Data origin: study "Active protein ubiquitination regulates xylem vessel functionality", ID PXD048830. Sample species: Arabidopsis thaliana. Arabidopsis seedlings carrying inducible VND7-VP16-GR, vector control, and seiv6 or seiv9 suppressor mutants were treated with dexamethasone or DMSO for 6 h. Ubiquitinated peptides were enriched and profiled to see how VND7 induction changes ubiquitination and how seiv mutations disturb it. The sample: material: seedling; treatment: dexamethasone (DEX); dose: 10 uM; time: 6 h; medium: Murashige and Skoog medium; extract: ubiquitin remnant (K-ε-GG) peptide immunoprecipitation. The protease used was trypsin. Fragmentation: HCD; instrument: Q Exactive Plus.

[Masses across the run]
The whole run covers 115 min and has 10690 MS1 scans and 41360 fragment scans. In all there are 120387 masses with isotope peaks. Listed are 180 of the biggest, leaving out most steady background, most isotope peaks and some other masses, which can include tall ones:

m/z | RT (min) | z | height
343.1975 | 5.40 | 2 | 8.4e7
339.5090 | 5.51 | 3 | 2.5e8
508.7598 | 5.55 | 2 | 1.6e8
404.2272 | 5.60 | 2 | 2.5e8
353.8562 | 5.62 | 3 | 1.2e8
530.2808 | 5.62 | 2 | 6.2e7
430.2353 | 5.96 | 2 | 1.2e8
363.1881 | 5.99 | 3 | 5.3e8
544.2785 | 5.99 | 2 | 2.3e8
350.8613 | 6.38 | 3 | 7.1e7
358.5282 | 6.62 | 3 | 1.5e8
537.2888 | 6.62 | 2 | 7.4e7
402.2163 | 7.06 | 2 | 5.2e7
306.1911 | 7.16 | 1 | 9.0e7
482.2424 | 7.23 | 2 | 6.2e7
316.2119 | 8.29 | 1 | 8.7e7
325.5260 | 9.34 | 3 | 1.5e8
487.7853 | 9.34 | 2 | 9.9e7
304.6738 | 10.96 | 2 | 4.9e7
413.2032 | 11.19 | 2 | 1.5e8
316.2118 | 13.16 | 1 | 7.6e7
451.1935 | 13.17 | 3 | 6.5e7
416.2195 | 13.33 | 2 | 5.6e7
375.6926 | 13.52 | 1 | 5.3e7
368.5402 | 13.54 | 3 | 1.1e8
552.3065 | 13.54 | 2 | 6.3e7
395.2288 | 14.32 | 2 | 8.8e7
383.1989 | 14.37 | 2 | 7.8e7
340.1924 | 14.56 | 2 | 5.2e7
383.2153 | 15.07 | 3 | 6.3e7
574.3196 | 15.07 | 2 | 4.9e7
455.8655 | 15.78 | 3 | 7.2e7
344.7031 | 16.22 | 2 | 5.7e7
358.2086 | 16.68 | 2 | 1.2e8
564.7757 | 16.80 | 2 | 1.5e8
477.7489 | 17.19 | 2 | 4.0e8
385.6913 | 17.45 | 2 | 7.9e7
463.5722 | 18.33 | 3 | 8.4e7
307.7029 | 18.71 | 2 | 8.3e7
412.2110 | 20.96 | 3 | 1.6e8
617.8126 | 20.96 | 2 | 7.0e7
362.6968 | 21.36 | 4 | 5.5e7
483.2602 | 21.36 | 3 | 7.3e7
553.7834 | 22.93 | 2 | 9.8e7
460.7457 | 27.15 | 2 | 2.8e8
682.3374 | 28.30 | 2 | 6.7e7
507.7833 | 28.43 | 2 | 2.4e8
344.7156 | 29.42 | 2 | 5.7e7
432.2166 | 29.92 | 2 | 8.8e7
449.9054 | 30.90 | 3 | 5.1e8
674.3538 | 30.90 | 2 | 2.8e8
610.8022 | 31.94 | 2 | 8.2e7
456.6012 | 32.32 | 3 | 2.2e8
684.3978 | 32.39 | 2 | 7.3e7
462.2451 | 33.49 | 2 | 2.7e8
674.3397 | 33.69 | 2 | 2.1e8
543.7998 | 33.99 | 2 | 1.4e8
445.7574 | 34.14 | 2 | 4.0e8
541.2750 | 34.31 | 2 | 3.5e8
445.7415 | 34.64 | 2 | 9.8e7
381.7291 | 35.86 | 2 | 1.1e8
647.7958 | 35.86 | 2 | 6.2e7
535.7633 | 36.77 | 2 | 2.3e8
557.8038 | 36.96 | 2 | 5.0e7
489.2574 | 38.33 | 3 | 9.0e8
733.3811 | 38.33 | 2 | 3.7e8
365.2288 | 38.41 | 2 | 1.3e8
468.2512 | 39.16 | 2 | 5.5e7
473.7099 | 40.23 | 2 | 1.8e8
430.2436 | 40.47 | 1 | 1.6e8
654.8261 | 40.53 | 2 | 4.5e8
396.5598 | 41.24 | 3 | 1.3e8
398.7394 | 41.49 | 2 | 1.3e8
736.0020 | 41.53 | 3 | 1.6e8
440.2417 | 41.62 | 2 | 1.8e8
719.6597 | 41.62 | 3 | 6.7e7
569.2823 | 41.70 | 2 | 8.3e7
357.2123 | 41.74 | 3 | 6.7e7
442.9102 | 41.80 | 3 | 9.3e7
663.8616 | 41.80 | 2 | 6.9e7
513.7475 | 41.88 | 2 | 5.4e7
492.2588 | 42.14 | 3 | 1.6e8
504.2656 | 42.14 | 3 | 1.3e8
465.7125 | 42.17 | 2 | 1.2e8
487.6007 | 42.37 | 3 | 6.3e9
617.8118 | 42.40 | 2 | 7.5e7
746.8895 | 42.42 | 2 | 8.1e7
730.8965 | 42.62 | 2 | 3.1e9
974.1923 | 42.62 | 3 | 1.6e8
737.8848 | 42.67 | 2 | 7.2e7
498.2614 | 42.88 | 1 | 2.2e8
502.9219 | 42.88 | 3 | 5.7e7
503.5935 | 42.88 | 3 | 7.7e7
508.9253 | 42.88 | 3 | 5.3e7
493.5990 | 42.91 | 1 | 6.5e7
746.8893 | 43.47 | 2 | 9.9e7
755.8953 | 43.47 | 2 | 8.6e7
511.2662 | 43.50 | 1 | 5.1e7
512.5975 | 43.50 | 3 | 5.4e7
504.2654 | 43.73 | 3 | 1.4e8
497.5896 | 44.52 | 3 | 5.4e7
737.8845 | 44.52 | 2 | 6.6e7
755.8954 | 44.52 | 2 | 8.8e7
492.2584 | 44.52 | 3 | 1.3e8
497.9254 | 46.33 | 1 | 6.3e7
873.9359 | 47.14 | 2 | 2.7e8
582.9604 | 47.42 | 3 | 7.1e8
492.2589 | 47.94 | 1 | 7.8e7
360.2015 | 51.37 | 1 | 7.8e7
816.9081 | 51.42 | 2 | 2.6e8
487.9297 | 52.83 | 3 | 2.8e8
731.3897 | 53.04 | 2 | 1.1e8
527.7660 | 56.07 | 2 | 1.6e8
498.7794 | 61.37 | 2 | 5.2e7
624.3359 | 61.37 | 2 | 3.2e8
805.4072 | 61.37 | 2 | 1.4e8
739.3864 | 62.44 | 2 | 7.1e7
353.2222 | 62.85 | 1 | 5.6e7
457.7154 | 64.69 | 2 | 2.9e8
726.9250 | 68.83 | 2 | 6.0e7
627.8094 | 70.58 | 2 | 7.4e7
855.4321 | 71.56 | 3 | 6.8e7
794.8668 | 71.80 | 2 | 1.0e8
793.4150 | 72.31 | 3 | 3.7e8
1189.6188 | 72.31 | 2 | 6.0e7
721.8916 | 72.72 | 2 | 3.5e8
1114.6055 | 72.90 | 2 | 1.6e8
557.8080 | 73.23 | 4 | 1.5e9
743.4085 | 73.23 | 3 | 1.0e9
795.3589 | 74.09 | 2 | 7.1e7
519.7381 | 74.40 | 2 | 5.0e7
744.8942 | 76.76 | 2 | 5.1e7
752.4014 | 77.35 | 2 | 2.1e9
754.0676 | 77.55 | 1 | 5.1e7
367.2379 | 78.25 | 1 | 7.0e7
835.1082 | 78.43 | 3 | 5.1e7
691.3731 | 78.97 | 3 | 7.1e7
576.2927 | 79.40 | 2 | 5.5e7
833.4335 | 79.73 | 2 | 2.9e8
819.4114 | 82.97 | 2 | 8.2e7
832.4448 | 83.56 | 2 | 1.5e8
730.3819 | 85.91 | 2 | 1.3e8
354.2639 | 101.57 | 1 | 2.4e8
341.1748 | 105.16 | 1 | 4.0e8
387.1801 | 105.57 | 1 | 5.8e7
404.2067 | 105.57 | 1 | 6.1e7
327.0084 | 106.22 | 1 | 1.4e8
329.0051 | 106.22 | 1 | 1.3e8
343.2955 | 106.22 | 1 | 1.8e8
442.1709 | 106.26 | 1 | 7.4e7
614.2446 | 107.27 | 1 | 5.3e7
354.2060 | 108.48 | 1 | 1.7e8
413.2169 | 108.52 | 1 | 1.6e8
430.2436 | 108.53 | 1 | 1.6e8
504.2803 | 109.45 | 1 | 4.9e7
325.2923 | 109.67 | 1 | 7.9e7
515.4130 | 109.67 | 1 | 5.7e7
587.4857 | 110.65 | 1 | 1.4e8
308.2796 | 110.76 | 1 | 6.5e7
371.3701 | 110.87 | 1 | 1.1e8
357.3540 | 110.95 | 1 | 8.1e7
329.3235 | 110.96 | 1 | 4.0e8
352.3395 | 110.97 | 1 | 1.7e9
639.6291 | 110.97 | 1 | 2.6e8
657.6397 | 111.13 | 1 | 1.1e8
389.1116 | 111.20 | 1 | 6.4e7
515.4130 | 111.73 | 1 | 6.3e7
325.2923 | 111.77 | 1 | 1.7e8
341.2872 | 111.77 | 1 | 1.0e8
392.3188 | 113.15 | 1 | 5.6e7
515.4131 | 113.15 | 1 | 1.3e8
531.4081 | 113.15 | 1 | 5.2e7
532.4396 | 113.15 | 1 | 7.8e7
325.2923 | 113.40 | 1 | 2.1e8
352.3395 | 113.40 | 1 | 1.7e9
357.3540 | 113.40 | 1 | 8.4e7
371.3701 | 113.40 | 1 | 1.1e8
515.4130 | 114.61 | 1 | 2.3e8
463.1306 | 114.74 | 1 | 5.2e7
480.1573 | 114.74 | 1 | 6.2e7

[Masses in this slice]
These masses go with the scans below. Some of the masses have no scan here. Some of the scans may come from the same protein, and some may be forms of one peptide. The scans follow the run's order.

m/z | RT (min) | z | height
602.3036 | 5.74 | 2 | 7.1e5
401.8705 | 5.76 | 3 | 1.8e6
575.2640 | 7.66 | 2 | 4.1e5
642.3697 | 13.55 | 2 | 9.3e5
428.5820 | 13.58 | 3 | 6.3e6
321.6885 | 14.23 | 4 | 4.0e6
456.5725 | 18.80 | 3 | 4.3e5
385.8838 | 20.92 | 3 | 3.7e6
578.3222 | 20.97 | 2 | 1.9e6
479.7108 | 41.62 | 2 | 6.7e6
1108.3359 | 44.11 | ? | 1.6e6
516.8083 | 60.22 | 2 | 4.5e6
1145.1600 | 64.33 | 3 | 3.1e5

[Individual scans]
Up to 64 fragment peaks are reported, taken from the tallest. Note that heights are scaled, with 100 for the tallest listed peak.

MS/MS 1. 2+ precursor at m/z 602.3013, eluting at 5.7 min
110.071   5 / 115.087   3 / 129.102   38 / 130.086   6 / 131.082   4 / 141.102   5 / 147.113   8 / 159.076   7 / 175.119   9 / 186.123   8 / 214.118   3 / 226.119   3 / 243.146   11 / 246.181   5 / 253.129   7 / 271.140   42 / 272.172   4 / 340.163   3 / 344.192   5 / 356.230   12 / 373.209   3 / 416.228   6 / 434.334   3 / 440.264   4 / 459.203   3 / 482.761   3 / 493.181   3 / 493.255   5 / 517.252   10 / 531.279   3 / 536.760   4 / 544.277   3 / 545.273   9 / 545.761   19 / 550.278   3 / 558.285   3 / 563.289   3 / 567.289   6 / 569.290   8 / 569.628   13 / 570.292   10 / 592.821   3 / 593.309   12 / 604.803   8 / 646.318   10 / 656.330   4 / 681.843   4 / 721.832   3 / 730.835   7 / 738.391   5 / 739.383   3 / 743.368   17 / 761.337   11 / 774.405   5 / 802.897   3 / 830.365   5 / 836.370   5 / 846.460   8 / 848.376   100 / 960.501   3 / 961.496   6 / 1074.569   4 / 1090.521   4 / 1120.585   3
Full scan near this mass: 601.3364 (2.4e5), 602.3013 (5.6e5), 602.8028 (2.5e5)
Candidates:
- LK(+114.04)SDTEGSPR | firm
Protein: AAA-ATPase At5g17760 (At5g17760, Q9FN75)
Interpreted peaks:
y1: 175.119
y2: 272.172
b2: 356.230
y4: 416.228
y9-H2O++: 536.760
y5: 545.273
y9++: 545.761
b4: 558.285
y6: 646.318
y7: 761.337
y8-H2O: 830.365
y8: 848.376
y9: 1090.521

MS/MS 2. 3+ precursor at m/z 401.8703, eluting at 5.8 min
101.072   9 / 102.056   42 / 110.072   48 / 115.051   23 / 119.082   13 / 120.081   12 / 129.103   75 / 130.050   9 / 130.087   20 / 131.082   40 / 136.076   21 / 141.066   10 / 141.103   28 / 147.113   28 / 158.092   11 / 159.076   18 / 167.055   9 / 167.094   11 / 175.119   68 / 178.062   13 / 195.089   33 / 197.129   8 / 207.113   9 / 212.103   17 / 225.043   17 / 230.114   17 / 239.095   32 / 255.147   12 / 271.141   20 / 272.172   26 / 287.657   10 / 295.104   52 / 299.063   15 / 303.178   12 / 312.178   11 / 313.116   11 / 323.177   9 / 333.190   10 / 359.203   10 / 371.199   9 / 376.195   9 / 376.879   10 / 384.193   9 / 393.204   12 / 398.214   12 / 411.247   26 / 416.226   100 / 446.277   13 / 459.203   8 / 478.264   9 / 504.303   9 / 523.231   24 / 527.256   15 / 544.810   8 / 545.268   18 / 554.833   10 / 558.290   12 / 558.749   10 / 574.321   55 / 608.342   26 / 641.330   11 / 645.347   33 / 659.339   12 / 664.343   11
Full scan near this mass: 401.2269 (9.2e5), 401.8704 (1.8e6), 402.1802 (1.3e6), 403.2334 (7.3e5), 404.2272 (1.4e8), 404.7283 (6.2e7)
The same neutral mass as scan 1, at another charge and at about the same time. Recurring here: scan 1's b4, y1, y2, y4 and y5.
Candidates:
- LK(+114.04)SDTEGSPR | firm
Protein: AAA-ATPase At5g17760 (At5g17760, Q9FN75)
Interpreted peaks:
imm(E): 102.056
y1-NH3: 158.092
y1: 175.119
y2-NH3: 255.147
y2: 272.172
y3: 359.203
y4-H2O: 398.214
y4: 416.226
y5-H2O: 527.256
y5: 545.268
b4: 558.290
b5-H2O: 641.330
b5: 659.339

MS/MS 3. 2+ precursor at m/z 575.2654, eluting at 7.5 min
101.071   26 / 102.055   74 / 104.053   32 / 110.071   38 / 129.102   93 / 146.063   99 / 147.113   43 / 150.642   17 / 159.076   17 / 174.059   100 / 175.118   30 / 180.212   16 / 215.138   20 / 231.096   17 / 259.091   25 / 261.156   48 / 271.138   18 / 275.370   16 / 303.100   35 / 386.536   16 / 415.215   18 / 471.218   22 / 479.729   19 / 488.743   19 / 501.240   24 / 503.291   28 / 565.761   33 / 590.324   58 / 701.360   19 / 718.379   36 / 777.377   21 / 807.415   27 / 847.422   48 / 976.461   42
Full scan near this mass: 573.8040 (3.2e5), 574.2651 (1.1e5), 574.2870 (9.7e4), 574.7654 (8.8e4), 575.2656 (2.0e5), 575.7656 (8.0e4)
Candidates:
- (+42.01)-MEEQSK(+114.04)NK | firm
Protein: Protein NRT1/ PTR FAMILY 3.1 (NPF3.1, Q9SX20)
Interpreted peaks:
imm(Q): 101.071
imm(E): 102.055
imm(M): 104.053
y1-H2O: 129.102
a1: 146.063
y1: 147.113
b1: 174.059
int(EE-CO): 231.096
int(EE): 259.091
y2: 261.156
b2: 303.100
y6-H2O++: 415.215
y7-H2O++: 479.729
y7++: 488.743
y3: 503.291
y4: 590.324
y5-NH3: 701.360
y5: 718.379
y6: 847.422
y7: 976.461

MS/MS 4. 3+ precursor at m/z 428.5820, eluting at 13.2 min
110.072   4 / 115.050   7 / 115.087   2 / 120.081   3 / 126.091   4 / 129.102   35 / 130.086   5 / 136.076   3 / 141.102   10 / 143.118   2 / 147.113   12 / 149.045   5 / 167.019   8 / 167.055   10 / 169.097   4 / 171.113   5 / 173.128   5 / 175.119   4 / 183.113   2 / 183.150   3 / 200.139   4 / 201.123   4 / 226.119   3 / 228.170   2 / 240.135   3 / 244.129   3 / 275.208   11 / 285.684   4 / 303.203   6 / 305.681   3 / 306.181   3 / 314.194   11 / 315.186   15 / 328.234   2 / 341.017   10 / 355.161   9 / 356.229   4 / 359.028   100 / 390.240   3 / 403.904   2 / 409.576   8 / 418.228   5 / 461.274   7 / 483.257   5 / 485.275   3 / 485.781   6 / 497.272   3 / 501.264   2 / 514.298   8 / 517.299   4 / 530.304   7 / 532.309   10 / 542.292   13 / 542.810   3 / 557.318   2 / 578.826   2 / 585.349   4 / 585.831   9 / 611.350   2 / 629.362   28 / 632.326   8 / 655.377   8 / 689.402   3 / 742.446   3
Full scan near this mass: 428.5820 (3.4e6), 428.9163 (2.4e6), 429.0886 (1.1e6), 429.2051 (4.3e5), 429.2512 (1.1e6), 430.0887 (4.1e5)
Candidates:
- IGEK(+114.04)LPAADKK | firm
Protein: Heat shock 70 kDa protein 1 (HSP70-1, P22953) (or a close relative)
Interpreted peaks:
y1-H2O: 129.102
y1-NH3: 130.086
a2: 143.118
y1: 147.113
b2: 171.113
int(PAA): 240.135
y2: 275.208
y6-H2O++: 306.181
y6++: 315.186
int(PAAD): 355.161
y3: 390.240
y4: 461.274
int(PAADK): 483.257
int(EK(+114.04)L): 485.275
y5-H2O: 514.298
y5: 532.309
b4: 542.292
y9++: 557.318
y10++: 585.831
y6-H2O: 611.350
y6: 629.362
b5: 655.377
y7: 742.446

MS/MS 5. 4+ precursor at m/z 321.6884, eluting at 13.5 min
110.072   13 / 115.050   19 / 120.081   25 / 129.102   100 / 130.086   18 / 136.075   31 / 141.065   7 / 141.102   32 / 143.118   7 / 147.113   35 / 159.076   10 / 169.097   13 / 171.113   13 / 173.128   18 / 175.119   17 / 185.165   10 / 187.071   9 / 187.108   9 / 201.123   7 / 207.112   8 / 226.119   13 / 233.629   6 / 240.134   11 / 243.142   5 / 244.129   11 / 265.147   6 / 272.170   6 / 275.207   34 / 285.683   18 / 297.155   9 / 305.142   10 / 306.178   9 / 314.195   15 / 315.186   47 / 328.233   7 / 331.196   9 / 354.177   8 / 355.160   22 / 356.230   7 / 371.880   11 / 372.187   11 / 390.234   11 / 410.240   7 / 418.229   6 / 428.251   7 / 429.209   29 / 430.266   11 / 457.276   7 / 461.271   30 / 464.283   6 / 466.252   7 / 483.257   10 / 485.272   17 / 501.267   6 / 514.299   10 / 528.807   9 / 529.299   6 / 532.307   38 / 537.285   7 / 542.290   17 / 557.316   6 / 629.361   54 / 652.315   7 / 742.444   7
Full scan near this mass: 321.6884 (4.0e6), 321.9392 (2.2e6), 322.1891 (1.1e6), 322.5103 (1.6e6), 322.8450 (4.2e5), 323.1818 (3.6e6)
The same neutral mass as scan 4, at another charge and at about the same time. The peaks in common include scan 4's y2, y3, y4, y5, y6, y6++, y7 and y9++.
Candidates:
- IGEK(+114.04)LPAADKK | firm
Protein: Heat shock 70 kDa protein 1 (HSP70-1, P22953) (or a close relative)
Interpreted peaks:
y1-H2O: 129.102
y1-NH3: 130.086
a2: 143.118
y1: 147.113
b2: 171.113
y3-NH3++: 187.108
int(PAA): 240.134
y2: 275.207
y6-H2O++: 306.178
y6++: 315.186
int(PAAD): 355.160
y9+++: 371.880
y3: 390.234
int(GEK(+114.04)): 429.209
y4: 461.271
int(PAADK): 483.257
int(EK(+114.04)L): 485.272
y5-H2O: 514.299
y5: 532.307
b4: 542.290
y9++: 557.316
y6: 629.361
y7: 742.444

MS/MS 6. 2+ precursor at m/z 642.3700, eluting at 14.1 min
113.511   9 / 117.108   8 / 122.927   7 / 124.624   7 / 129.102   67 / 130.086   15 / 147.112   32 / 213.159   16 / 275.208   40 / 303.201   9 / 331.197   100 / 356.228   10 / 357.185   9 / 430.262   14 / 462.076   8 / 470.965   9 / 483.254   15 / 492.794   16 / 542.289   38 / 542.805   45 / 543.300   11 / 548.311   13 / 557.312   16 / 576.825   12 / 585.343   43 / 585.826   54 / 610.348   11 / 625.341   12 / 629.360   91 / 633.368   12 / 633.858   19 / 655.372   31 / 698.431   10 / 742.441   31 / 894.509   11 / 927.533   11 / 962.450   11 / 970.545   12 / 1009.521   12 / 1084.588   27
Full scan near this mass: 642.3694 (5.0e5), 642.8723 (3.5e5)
Same neutral mass as scan 5, in a different charge state. Recurring here: that scan's b4, y1, y2, y6, y7 and y9++.
Candidates:
- IGEK(+114.04)LPAADKK | firm
Protein: Heat shock 70 kDa protein 1 (HSP70-1, P22953) (or a close relative)
Interpreted peaks:
y1-H2O: 129.102
y1-NH3: 130.086
y1: 147.112
y2: 275.208
int(K(+114.04)L): 356.228
int(PAADK): 483.254
y8++: 492.794
b4: 542.289
y9-H2O++: 548.311
y9++: 557.312
y10-H2O++: 576.825
y10++: 585.826
y6: 629.360
prec-H2O++: 633.368
prec-NH3++: 633.858
b5: 655.372
y7: 742.441
b8: 894.509
b9: 1009.521

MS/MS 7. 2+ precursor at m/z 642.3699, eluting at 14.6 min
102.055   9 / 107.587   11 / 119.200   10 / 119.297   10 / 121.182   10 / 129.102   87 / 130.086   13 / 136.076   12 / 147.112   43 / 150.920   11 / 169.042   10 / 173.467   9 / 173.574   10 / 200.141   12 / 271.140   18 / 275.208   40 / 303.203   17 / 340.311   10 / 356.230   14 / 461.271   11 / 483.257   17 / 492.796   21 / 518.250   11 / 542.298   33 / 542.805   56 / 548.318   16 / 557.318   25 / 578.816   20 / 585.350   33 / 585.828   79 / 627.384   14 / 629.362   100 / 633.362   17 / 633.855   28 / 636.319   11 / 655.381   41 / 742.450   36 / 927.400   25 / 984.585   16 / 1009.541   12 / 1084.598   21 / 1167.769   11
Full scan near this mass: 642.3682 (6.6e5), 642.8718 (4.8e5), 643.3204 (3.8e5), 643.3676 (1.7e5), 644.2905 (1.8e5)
The same precursor as scan 6. Recurring here: scan 6's b9, y1, y2, y6, y7, y8++, y9++ and y10++.
Candidates:
- IGEK(+114.04)LPAADKK | firm
Protein: Heat shock 70 kDa protein 1 (HSP70-1, P22953) (or a close relative)
Interpreted peaks:
imm(E): 102.055
y1-H2O: 129.102
y1-NH3: 130.086
y1: 147.112
y2: 275.208
int(K(+114.04)L): 356.230
y4: 461.271
int(PAADK): 483.257
y8++: 492.796
b4: 542.298
y9-H2O++: 548.318
y9++: 557.318
y10++: 585.828
a5: 627.384
y6: 629.362
prec-H2O++: 633.362
prec-NH3++: 633.855
b5: 655.381
y7: 742.450
y8: 984.585
b9: 1009.541

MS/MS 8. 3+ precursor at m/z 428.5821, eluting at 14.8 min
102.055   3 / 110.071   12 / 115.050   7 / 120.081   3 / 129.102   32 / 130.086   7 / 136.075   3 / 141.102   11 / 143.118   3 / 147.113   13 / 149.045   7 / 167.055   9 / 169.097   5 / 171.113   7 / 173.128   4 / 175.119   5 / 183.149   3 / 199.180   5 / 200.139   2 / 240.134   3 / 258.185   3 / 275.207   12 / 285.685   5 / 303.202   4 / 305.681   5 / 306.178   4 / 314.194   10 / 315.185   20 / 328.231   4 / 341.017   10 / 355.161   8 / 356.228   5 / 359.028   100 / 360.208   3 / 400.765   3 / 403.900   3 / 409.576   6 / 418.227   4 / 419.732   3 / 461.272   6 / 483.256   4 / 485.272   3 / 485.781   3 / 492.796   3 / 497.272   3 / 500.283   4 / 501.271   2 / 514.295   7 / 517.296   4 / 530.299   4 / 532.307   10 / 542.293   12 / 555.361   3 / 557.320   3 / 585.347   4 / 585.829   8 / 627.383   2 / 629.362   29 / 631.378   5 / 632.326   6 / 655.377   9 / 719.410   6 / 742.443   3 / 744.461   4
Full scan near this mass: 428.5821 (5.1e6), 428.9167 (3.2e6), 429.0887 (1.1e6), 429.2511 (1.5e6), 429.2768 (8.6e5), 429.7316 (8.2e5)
The same neutral mass as scan 5, at another charge. The peaks in common include scan 5's y1, y2, y4, y5, y6, y6++, y7 and y9++.
Candidates:
- IGEK(+114.04)LPAADKK | firm
Protein: Heat shock 70 kDa protein 1 (HSP70-1, P22953) (or a close relative)
Interpreted peaks:
imm(E): 102.055
y1-H2O: 129.102
y1-NH3: 130.086
a2: 143.118
y1: 147.113
b2: 171.113
int(PAA): 240.134
y2: 275.207
y6-H2O++: 306.178
y6++: 315.185
int(PAAD): 355.161
y4: 461.272
int(PAADK): 483.256
int(EK(+114.04)L): 485.272
y8++: 492.796
y5-H2O: 514.295
y5: 532.307
b4: 542.293
y9++: 557.320
y10++: 585.829
a5: 627.383
y6: 629.362
b5: 655.377
y7: 742.443

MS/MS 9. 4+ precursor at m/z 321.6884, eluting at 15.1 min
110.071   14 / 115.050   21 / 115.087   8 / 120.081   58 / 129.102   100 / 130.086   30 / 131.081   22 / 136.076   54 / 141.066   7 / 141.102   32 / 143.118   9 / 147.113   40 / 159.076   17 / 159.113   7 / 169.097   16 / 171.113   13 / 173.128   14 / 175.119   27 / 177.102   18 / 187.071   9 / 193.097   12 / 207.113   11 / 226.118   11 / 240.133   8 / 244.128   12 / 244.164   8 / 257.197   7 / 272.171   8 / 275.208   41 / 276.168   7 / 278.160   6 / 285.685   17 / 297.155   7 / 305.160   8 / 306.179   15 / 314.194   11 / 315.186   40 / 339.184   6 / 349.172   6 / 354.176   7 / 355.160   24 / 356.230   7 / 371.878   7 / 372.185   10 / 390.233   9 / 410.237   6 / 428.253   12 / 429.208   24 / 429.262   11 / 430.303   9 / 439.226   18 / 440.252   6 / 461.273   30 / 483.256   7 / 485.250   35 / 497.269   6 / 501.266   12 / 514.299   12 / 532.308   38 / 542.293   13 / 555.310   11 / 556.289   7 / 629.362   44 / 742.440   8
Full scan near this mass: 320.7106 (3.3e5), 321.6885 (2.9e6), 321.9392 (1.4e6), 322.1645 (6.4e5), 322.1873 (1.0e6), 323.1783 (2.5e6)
The same precursor as scan 5, but 2 min later. Recurring here: scan 5's y2, y3, y4, y5, y6, y6++, y7 and y9+++.
Candidates:
- IGEK(+114.04)LPAADKK | firm
Protein: Heat shock 70 kDa protein 1 (HSP70-1, P22953) (or a close relative)
Interpreted peaks:
y1-H2O: 129.102
y1-NH3: 130.086
a2: 143.118
y1: 147.113
b2: 171.113
int(PAA): 240.133
y2-H2O: 257.197
y2: 275.208
y6-H2O++: 306.179
y6++: 315.186
int(PAAD): 355.160
y9+++: 371.878
y3: 390.233
int(GEK(+114.04)): 429.208
y4: 461.273
int(PAADK): 483.256
y5-H2O: 514.299
y5: 532.308
b4: 542.293
y6: 629.362
y7: 742.440

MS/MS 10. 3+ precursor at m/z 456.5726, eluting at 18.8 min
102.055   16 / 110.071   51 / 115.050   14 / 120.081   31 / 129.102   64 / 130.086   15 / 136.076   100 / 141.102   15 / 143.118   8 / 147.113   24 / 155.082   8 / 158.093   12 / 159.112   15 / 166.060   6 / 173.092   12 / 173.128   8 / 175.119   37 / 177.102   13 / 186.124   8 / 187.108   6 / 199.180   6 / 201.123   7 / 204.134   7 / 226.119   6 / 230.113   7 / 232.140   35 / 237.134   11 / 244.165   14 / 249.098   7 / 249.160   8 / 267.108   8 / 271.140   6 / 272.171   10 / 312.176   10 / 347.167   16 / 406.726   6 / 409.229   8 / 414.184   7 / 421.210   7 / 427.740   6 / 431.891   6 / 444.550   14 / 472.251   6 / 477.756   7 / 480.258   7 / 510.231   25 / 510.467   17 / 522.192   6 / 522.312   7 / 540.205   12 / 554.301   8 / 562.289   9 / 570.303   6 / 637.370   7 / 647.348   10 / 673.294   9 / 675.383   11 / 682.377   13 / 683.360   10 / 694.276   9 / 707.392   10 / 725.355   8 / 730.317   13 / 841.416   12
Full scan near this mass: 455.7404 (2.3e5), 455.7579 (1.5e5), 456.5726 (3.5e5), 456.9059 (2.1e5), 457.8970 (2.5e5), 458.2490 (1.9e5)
Candidates:
- NGK(+114.04)ISAEELHR | firm
Protein: Probable calcium-binding protein CML35 (CML35, P30188)
Interpreted peaks:
imm(E): 102.055
imm(H): 110.071
y1-NH3: 158.093
y1: 175.119
y2: 312.176
y7++: 421.210
y8++: 477.756
y4: 554.301
y5: 683.360
y7: 841.416

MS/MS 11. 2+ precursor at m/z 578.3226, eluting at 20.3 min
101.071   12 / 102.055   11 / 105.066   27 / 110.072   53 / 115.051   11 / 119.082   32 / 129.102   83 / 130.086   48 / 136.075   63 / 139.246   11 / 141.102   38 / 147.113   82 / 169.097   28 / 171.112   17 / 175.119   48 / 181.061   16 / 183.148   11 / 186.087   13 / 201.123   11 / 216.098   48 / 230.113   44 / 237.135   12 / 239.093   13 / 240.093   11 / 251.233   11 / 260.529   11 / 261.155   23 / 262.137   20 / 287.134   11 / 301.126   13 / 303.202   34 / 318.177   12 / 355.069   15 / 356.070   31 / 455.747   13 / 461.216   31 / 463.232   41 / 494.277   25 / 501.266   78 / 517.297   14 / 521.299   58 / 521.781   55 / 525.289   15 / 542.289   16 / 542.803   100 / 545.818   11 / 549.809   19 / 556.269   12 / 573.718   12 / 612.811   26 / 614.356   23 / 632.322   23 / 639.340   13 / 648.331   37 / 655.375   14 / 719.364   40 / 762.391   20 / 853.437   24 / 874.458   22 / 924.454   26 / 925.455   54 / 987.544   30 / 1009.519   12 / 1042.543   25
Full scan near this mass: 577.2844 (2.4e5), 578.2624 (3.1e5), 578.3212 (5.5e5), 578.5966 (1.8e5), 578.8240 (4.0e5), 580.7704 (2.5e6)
Relative to scan 4, this peptide measures about 128.09 Da lighter. Recurring here: that scan's b2, b4, b5 and y1. Moved by the same mass, divided by the ion's charge: scan 4's y6 to 501.266 (y5 here), y7 to 614.356 (y6 here), y10++ to 521.781 (y9++ here).
Candidates:
- IGEK(+114.04)LPAADK | firm
Protein: Heat shock 70 kDa protein 1 (HSP70-1, P22953) (or a close relative)
Interpreted peaks:
imm(E): 102.055
y1-H2O: 129.102
y1-NH3: 130.086
y1: 147.113
b2: 171.112
y2: 262.137
y5: 501.266
y9++: 521.781
b4: 542.289
y6: 614.356
b5: 655.375
b9: 1009.519
y9: 1042.543

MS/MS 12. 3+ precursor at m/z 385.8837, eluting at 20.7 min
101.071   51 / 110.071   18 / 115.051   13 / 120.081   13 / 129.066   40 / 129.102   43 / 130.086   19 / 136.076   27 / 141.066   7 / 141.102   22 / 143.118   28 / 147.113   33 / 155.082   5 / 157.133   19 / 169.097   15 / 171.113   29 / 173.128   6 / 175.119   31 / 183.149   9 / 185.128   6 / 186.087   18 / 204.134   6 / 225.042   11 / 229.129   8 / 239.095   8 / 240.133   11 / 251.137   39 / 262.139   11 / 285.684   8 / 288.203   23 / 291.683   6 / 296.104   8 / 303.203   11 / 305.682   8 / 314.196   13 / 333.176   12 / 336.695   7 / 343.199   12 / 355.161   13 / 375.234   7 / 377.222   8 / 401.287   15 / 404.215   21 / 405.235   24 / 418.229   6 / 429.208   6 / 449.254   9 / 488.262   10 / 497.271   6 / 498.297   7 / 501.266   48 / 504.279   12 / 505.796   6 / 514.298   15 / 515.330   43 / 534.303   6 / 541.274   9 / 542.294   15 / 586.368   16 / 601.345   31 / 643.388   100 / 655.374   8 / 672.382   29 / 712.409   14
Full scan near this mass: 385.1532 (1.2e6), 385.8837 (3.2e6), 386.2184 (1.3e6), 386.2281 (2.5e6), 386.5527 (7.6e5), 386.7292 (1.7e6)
The same neutral mass as scan 11, in a different charge state and at about the same time. Recurring here: scan 11's b2, b4, b5, y1, y2 and y5.
Candidates:
- IGEK(+114.04)LPAADK | firm
Protein: Heat shock 70 kDa protein 1 (HSP70-1, P22953) (or a close relative)
Interpreted peaks:
y1-H2O: 129.102
y1-NH3: 130.086
a2: 143.118
y1: 147.113
b2: 171.113
int(PAA): 240.133
y5++: 251.137
y2: 262.139
y3: 333.176
int(PAAD): 355.161
y4: 404.215
int(GEK(+114.04)): 429.208
y5: 501.266
a4: 514.298
b4: 542.294
b5: 655.374

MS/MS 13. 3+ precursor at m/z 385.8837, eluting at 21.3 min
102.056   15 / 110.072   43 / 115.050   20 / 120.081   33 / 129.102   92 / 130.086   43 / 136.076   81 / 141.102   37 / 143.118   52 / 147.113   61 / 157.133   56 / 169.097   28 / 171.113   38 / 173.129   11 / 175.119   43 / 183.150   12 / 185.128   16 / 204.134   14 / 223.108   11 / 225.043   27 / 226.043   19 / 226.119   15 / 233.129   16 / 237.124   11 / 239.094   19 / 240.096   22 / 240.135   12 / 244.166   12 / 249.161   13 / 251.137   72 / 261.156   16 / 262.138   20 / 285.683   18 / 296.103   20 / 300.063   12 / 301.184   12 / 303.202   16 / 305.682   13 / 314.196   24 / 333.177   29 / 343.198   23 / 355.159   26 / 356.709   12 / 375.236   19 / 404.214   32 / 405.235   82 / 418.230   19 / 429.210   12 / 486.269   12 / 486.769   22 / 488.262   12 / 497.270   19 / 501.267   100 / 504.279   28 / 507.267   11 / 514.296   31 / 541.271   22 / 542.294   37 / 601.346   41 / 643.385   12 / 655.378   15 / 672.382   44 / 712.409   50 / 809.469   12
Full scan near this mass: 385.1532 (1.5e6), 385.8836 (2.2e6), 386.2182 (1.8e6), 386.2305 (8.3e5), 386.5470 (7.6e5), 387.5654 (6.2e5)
Same precursor as scan 12. The peaks in common include that scan's b4, b5, y1, y2, y3, y4, y5 and y5++.
Candidates:
- IGEK(+114.04)LPAADK | firm
Protein: Heat shock 70 kDa protein 1 (HSP70-1, P22953) (or a close relative)
Interpreted peaks:
imm(E): 102.056
y1-H2O: 129.102
y1-NH3: 130.086
a2: 143.118
y1: 147.113
b2: 171.113
int(PAA): 240.135
y5++: 251.137
y2: 262.138
y3: 333.177
int(PAAD): 355.159
y4: 404.214
int(GEK(+114.04)): 429.210
y5: 501.267
a4: 514.296
b4: 542.294
b5: 655.378

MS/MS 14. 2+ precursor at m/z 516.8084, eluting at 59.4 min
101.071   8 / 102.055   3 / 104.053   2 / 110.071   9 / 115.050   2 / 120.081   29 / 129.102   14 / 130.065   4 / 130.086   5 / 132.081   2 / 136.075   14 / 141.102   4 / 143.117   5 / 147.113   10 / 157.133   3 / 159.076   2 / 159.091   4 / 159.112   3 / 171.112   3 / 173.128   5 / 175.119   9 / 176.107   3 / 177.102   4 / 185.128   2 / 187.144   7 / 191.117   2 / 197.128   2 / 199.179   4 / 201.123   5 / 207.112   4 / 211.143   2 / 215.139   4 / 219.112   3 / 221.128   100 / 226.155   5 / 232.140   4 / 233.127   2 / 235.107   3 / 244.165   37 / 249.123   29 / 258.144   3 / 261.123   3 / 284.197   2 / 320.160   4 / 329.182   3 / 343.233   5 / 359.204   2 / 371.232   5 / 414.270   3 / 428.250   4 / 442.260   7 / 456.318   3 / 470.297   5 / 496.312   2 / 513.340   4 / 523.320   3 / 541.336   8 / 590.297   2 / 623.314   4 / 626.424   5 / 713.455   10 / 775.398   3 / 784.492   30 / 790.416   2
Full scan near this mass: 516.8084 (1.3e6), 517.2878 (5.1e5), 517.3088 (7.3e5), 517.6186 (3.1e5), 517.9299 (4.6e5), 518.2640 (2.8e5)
Candidates:
- TFASGILVPK | firm
Protein: Glycerophosphodiester phosphodiesterase GDPDL1 (GDPDL1, Q7Y208) (or a close relative)
Interpreted peaks:
imm(F): 120.081
y1-H2O: 129.102
y1-NH3: 130.086
int(GI-CO): 143.117
y1: 147.113
int(AS): 159.076
int(GI): 171.112
int(FA-CO): 191.117
int(VP): 197.128
int(FA): 219.112
a2: 221.128
y2-H2O: 226.155
y2: 244.165
b2: 249.123
int(SGI): 258.144
int(GIL): 284.197
b3: 320.160
int(ASGI): 329.182
y3: 343.233
y4: 456.318
y6: 626.424
y7: 713.455
y8: 784.492

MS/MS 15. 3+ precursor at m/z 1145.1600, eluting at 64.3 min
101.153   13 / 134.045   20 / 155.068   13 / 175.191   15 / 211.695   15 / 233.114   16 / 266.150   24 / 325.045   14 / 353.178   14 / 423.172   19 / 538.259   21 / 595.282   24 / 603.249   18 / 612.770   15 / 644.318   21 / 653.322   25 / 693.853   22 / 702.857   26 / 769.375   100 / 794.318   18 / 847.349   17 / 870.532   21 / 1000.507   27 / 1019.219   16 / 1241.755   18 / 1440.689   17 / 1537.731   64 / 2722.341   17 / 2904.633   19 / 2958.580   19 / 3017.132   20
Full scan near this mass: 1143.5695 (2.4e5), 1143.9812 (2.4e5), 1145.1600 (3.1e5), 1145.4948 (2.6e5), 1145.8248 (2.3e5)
Candidates:
- MYQGAGGEAGGPGASGMDDDAPPASGGAGPK(+114.04)IEEVD picked at isotope +1 | tentative
Protein: Heat shock 70 kDa protein 1 (HSP70-1, P22953), if the peptide is right
Interpreted peaks:
y1: 134.045
y2: 233.114
int(APP): 266.150
b3: 423.172
y15++: 769.375
b8: 794.318
b9-H2O: 847.349
y8: 1000.507
y14: 1440.689
y15: 1537.731

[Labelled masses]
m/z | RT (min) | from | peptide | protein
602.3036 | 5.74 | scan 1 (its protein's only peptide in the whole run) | LK(+114.04)SDTEGSPR | At5g17760 (rests on one peptide)
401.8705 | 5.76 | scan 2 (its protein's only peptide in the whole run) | LK(+114.04)SDTEGSPR | At5g17760 (rests on one peptide)
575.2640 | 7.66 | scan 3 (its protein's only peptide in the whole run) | (+42.01)-MEEQSK(+114.04)NK | NPF3.1 (rests on one peptide)
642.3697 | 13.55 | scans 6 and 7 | IGEK(+114.04)LPAADKK | HSP70-1 (or a close relative)
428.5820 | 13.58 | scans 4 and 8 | IGEK(+114.04)LPAADKK | HSP70-1 (or a close relative)
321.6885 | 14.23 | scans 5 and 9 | IGEK(+114.04)LPAADKK | HSP70-1 (or a close relative)
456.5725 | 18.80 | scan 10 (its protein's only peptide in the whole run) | NGK(+114.04)ISAEELHR | CML35 (rests on one peptide)
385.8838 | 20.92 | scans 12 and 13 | IGEK(+114.04)LPAADK | HSP70-1 (or a close relative)
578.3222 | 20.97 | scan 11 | IGEK(+114.04)LPAADK | HSP70-1 (or a close relative)
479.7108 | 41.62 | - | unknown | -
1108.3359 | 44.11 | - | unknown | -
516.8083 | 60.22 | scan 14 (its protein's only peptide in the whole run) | TFASGILVPK | GDPDL1 (or a close relative) (rests on one peptide)
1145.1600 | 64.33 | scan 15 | MYQGAGGEAGGPGASGMDDDAPPASGGAGPK(+114.04)IEEVD picked at isotope +1 (uncertain) | HSP70-1, if the peptide is right

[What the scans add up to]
- Scans 4, 5, 6, 7, 8, 9, 11, 12 and 13: 2 peptides of Heat shock 70 kDa protein 1 (HSP70-1, P22953). These scans cover residues 564-574 of its 651 residues. Each could also come from a close relative. Scan 15 may belong here too.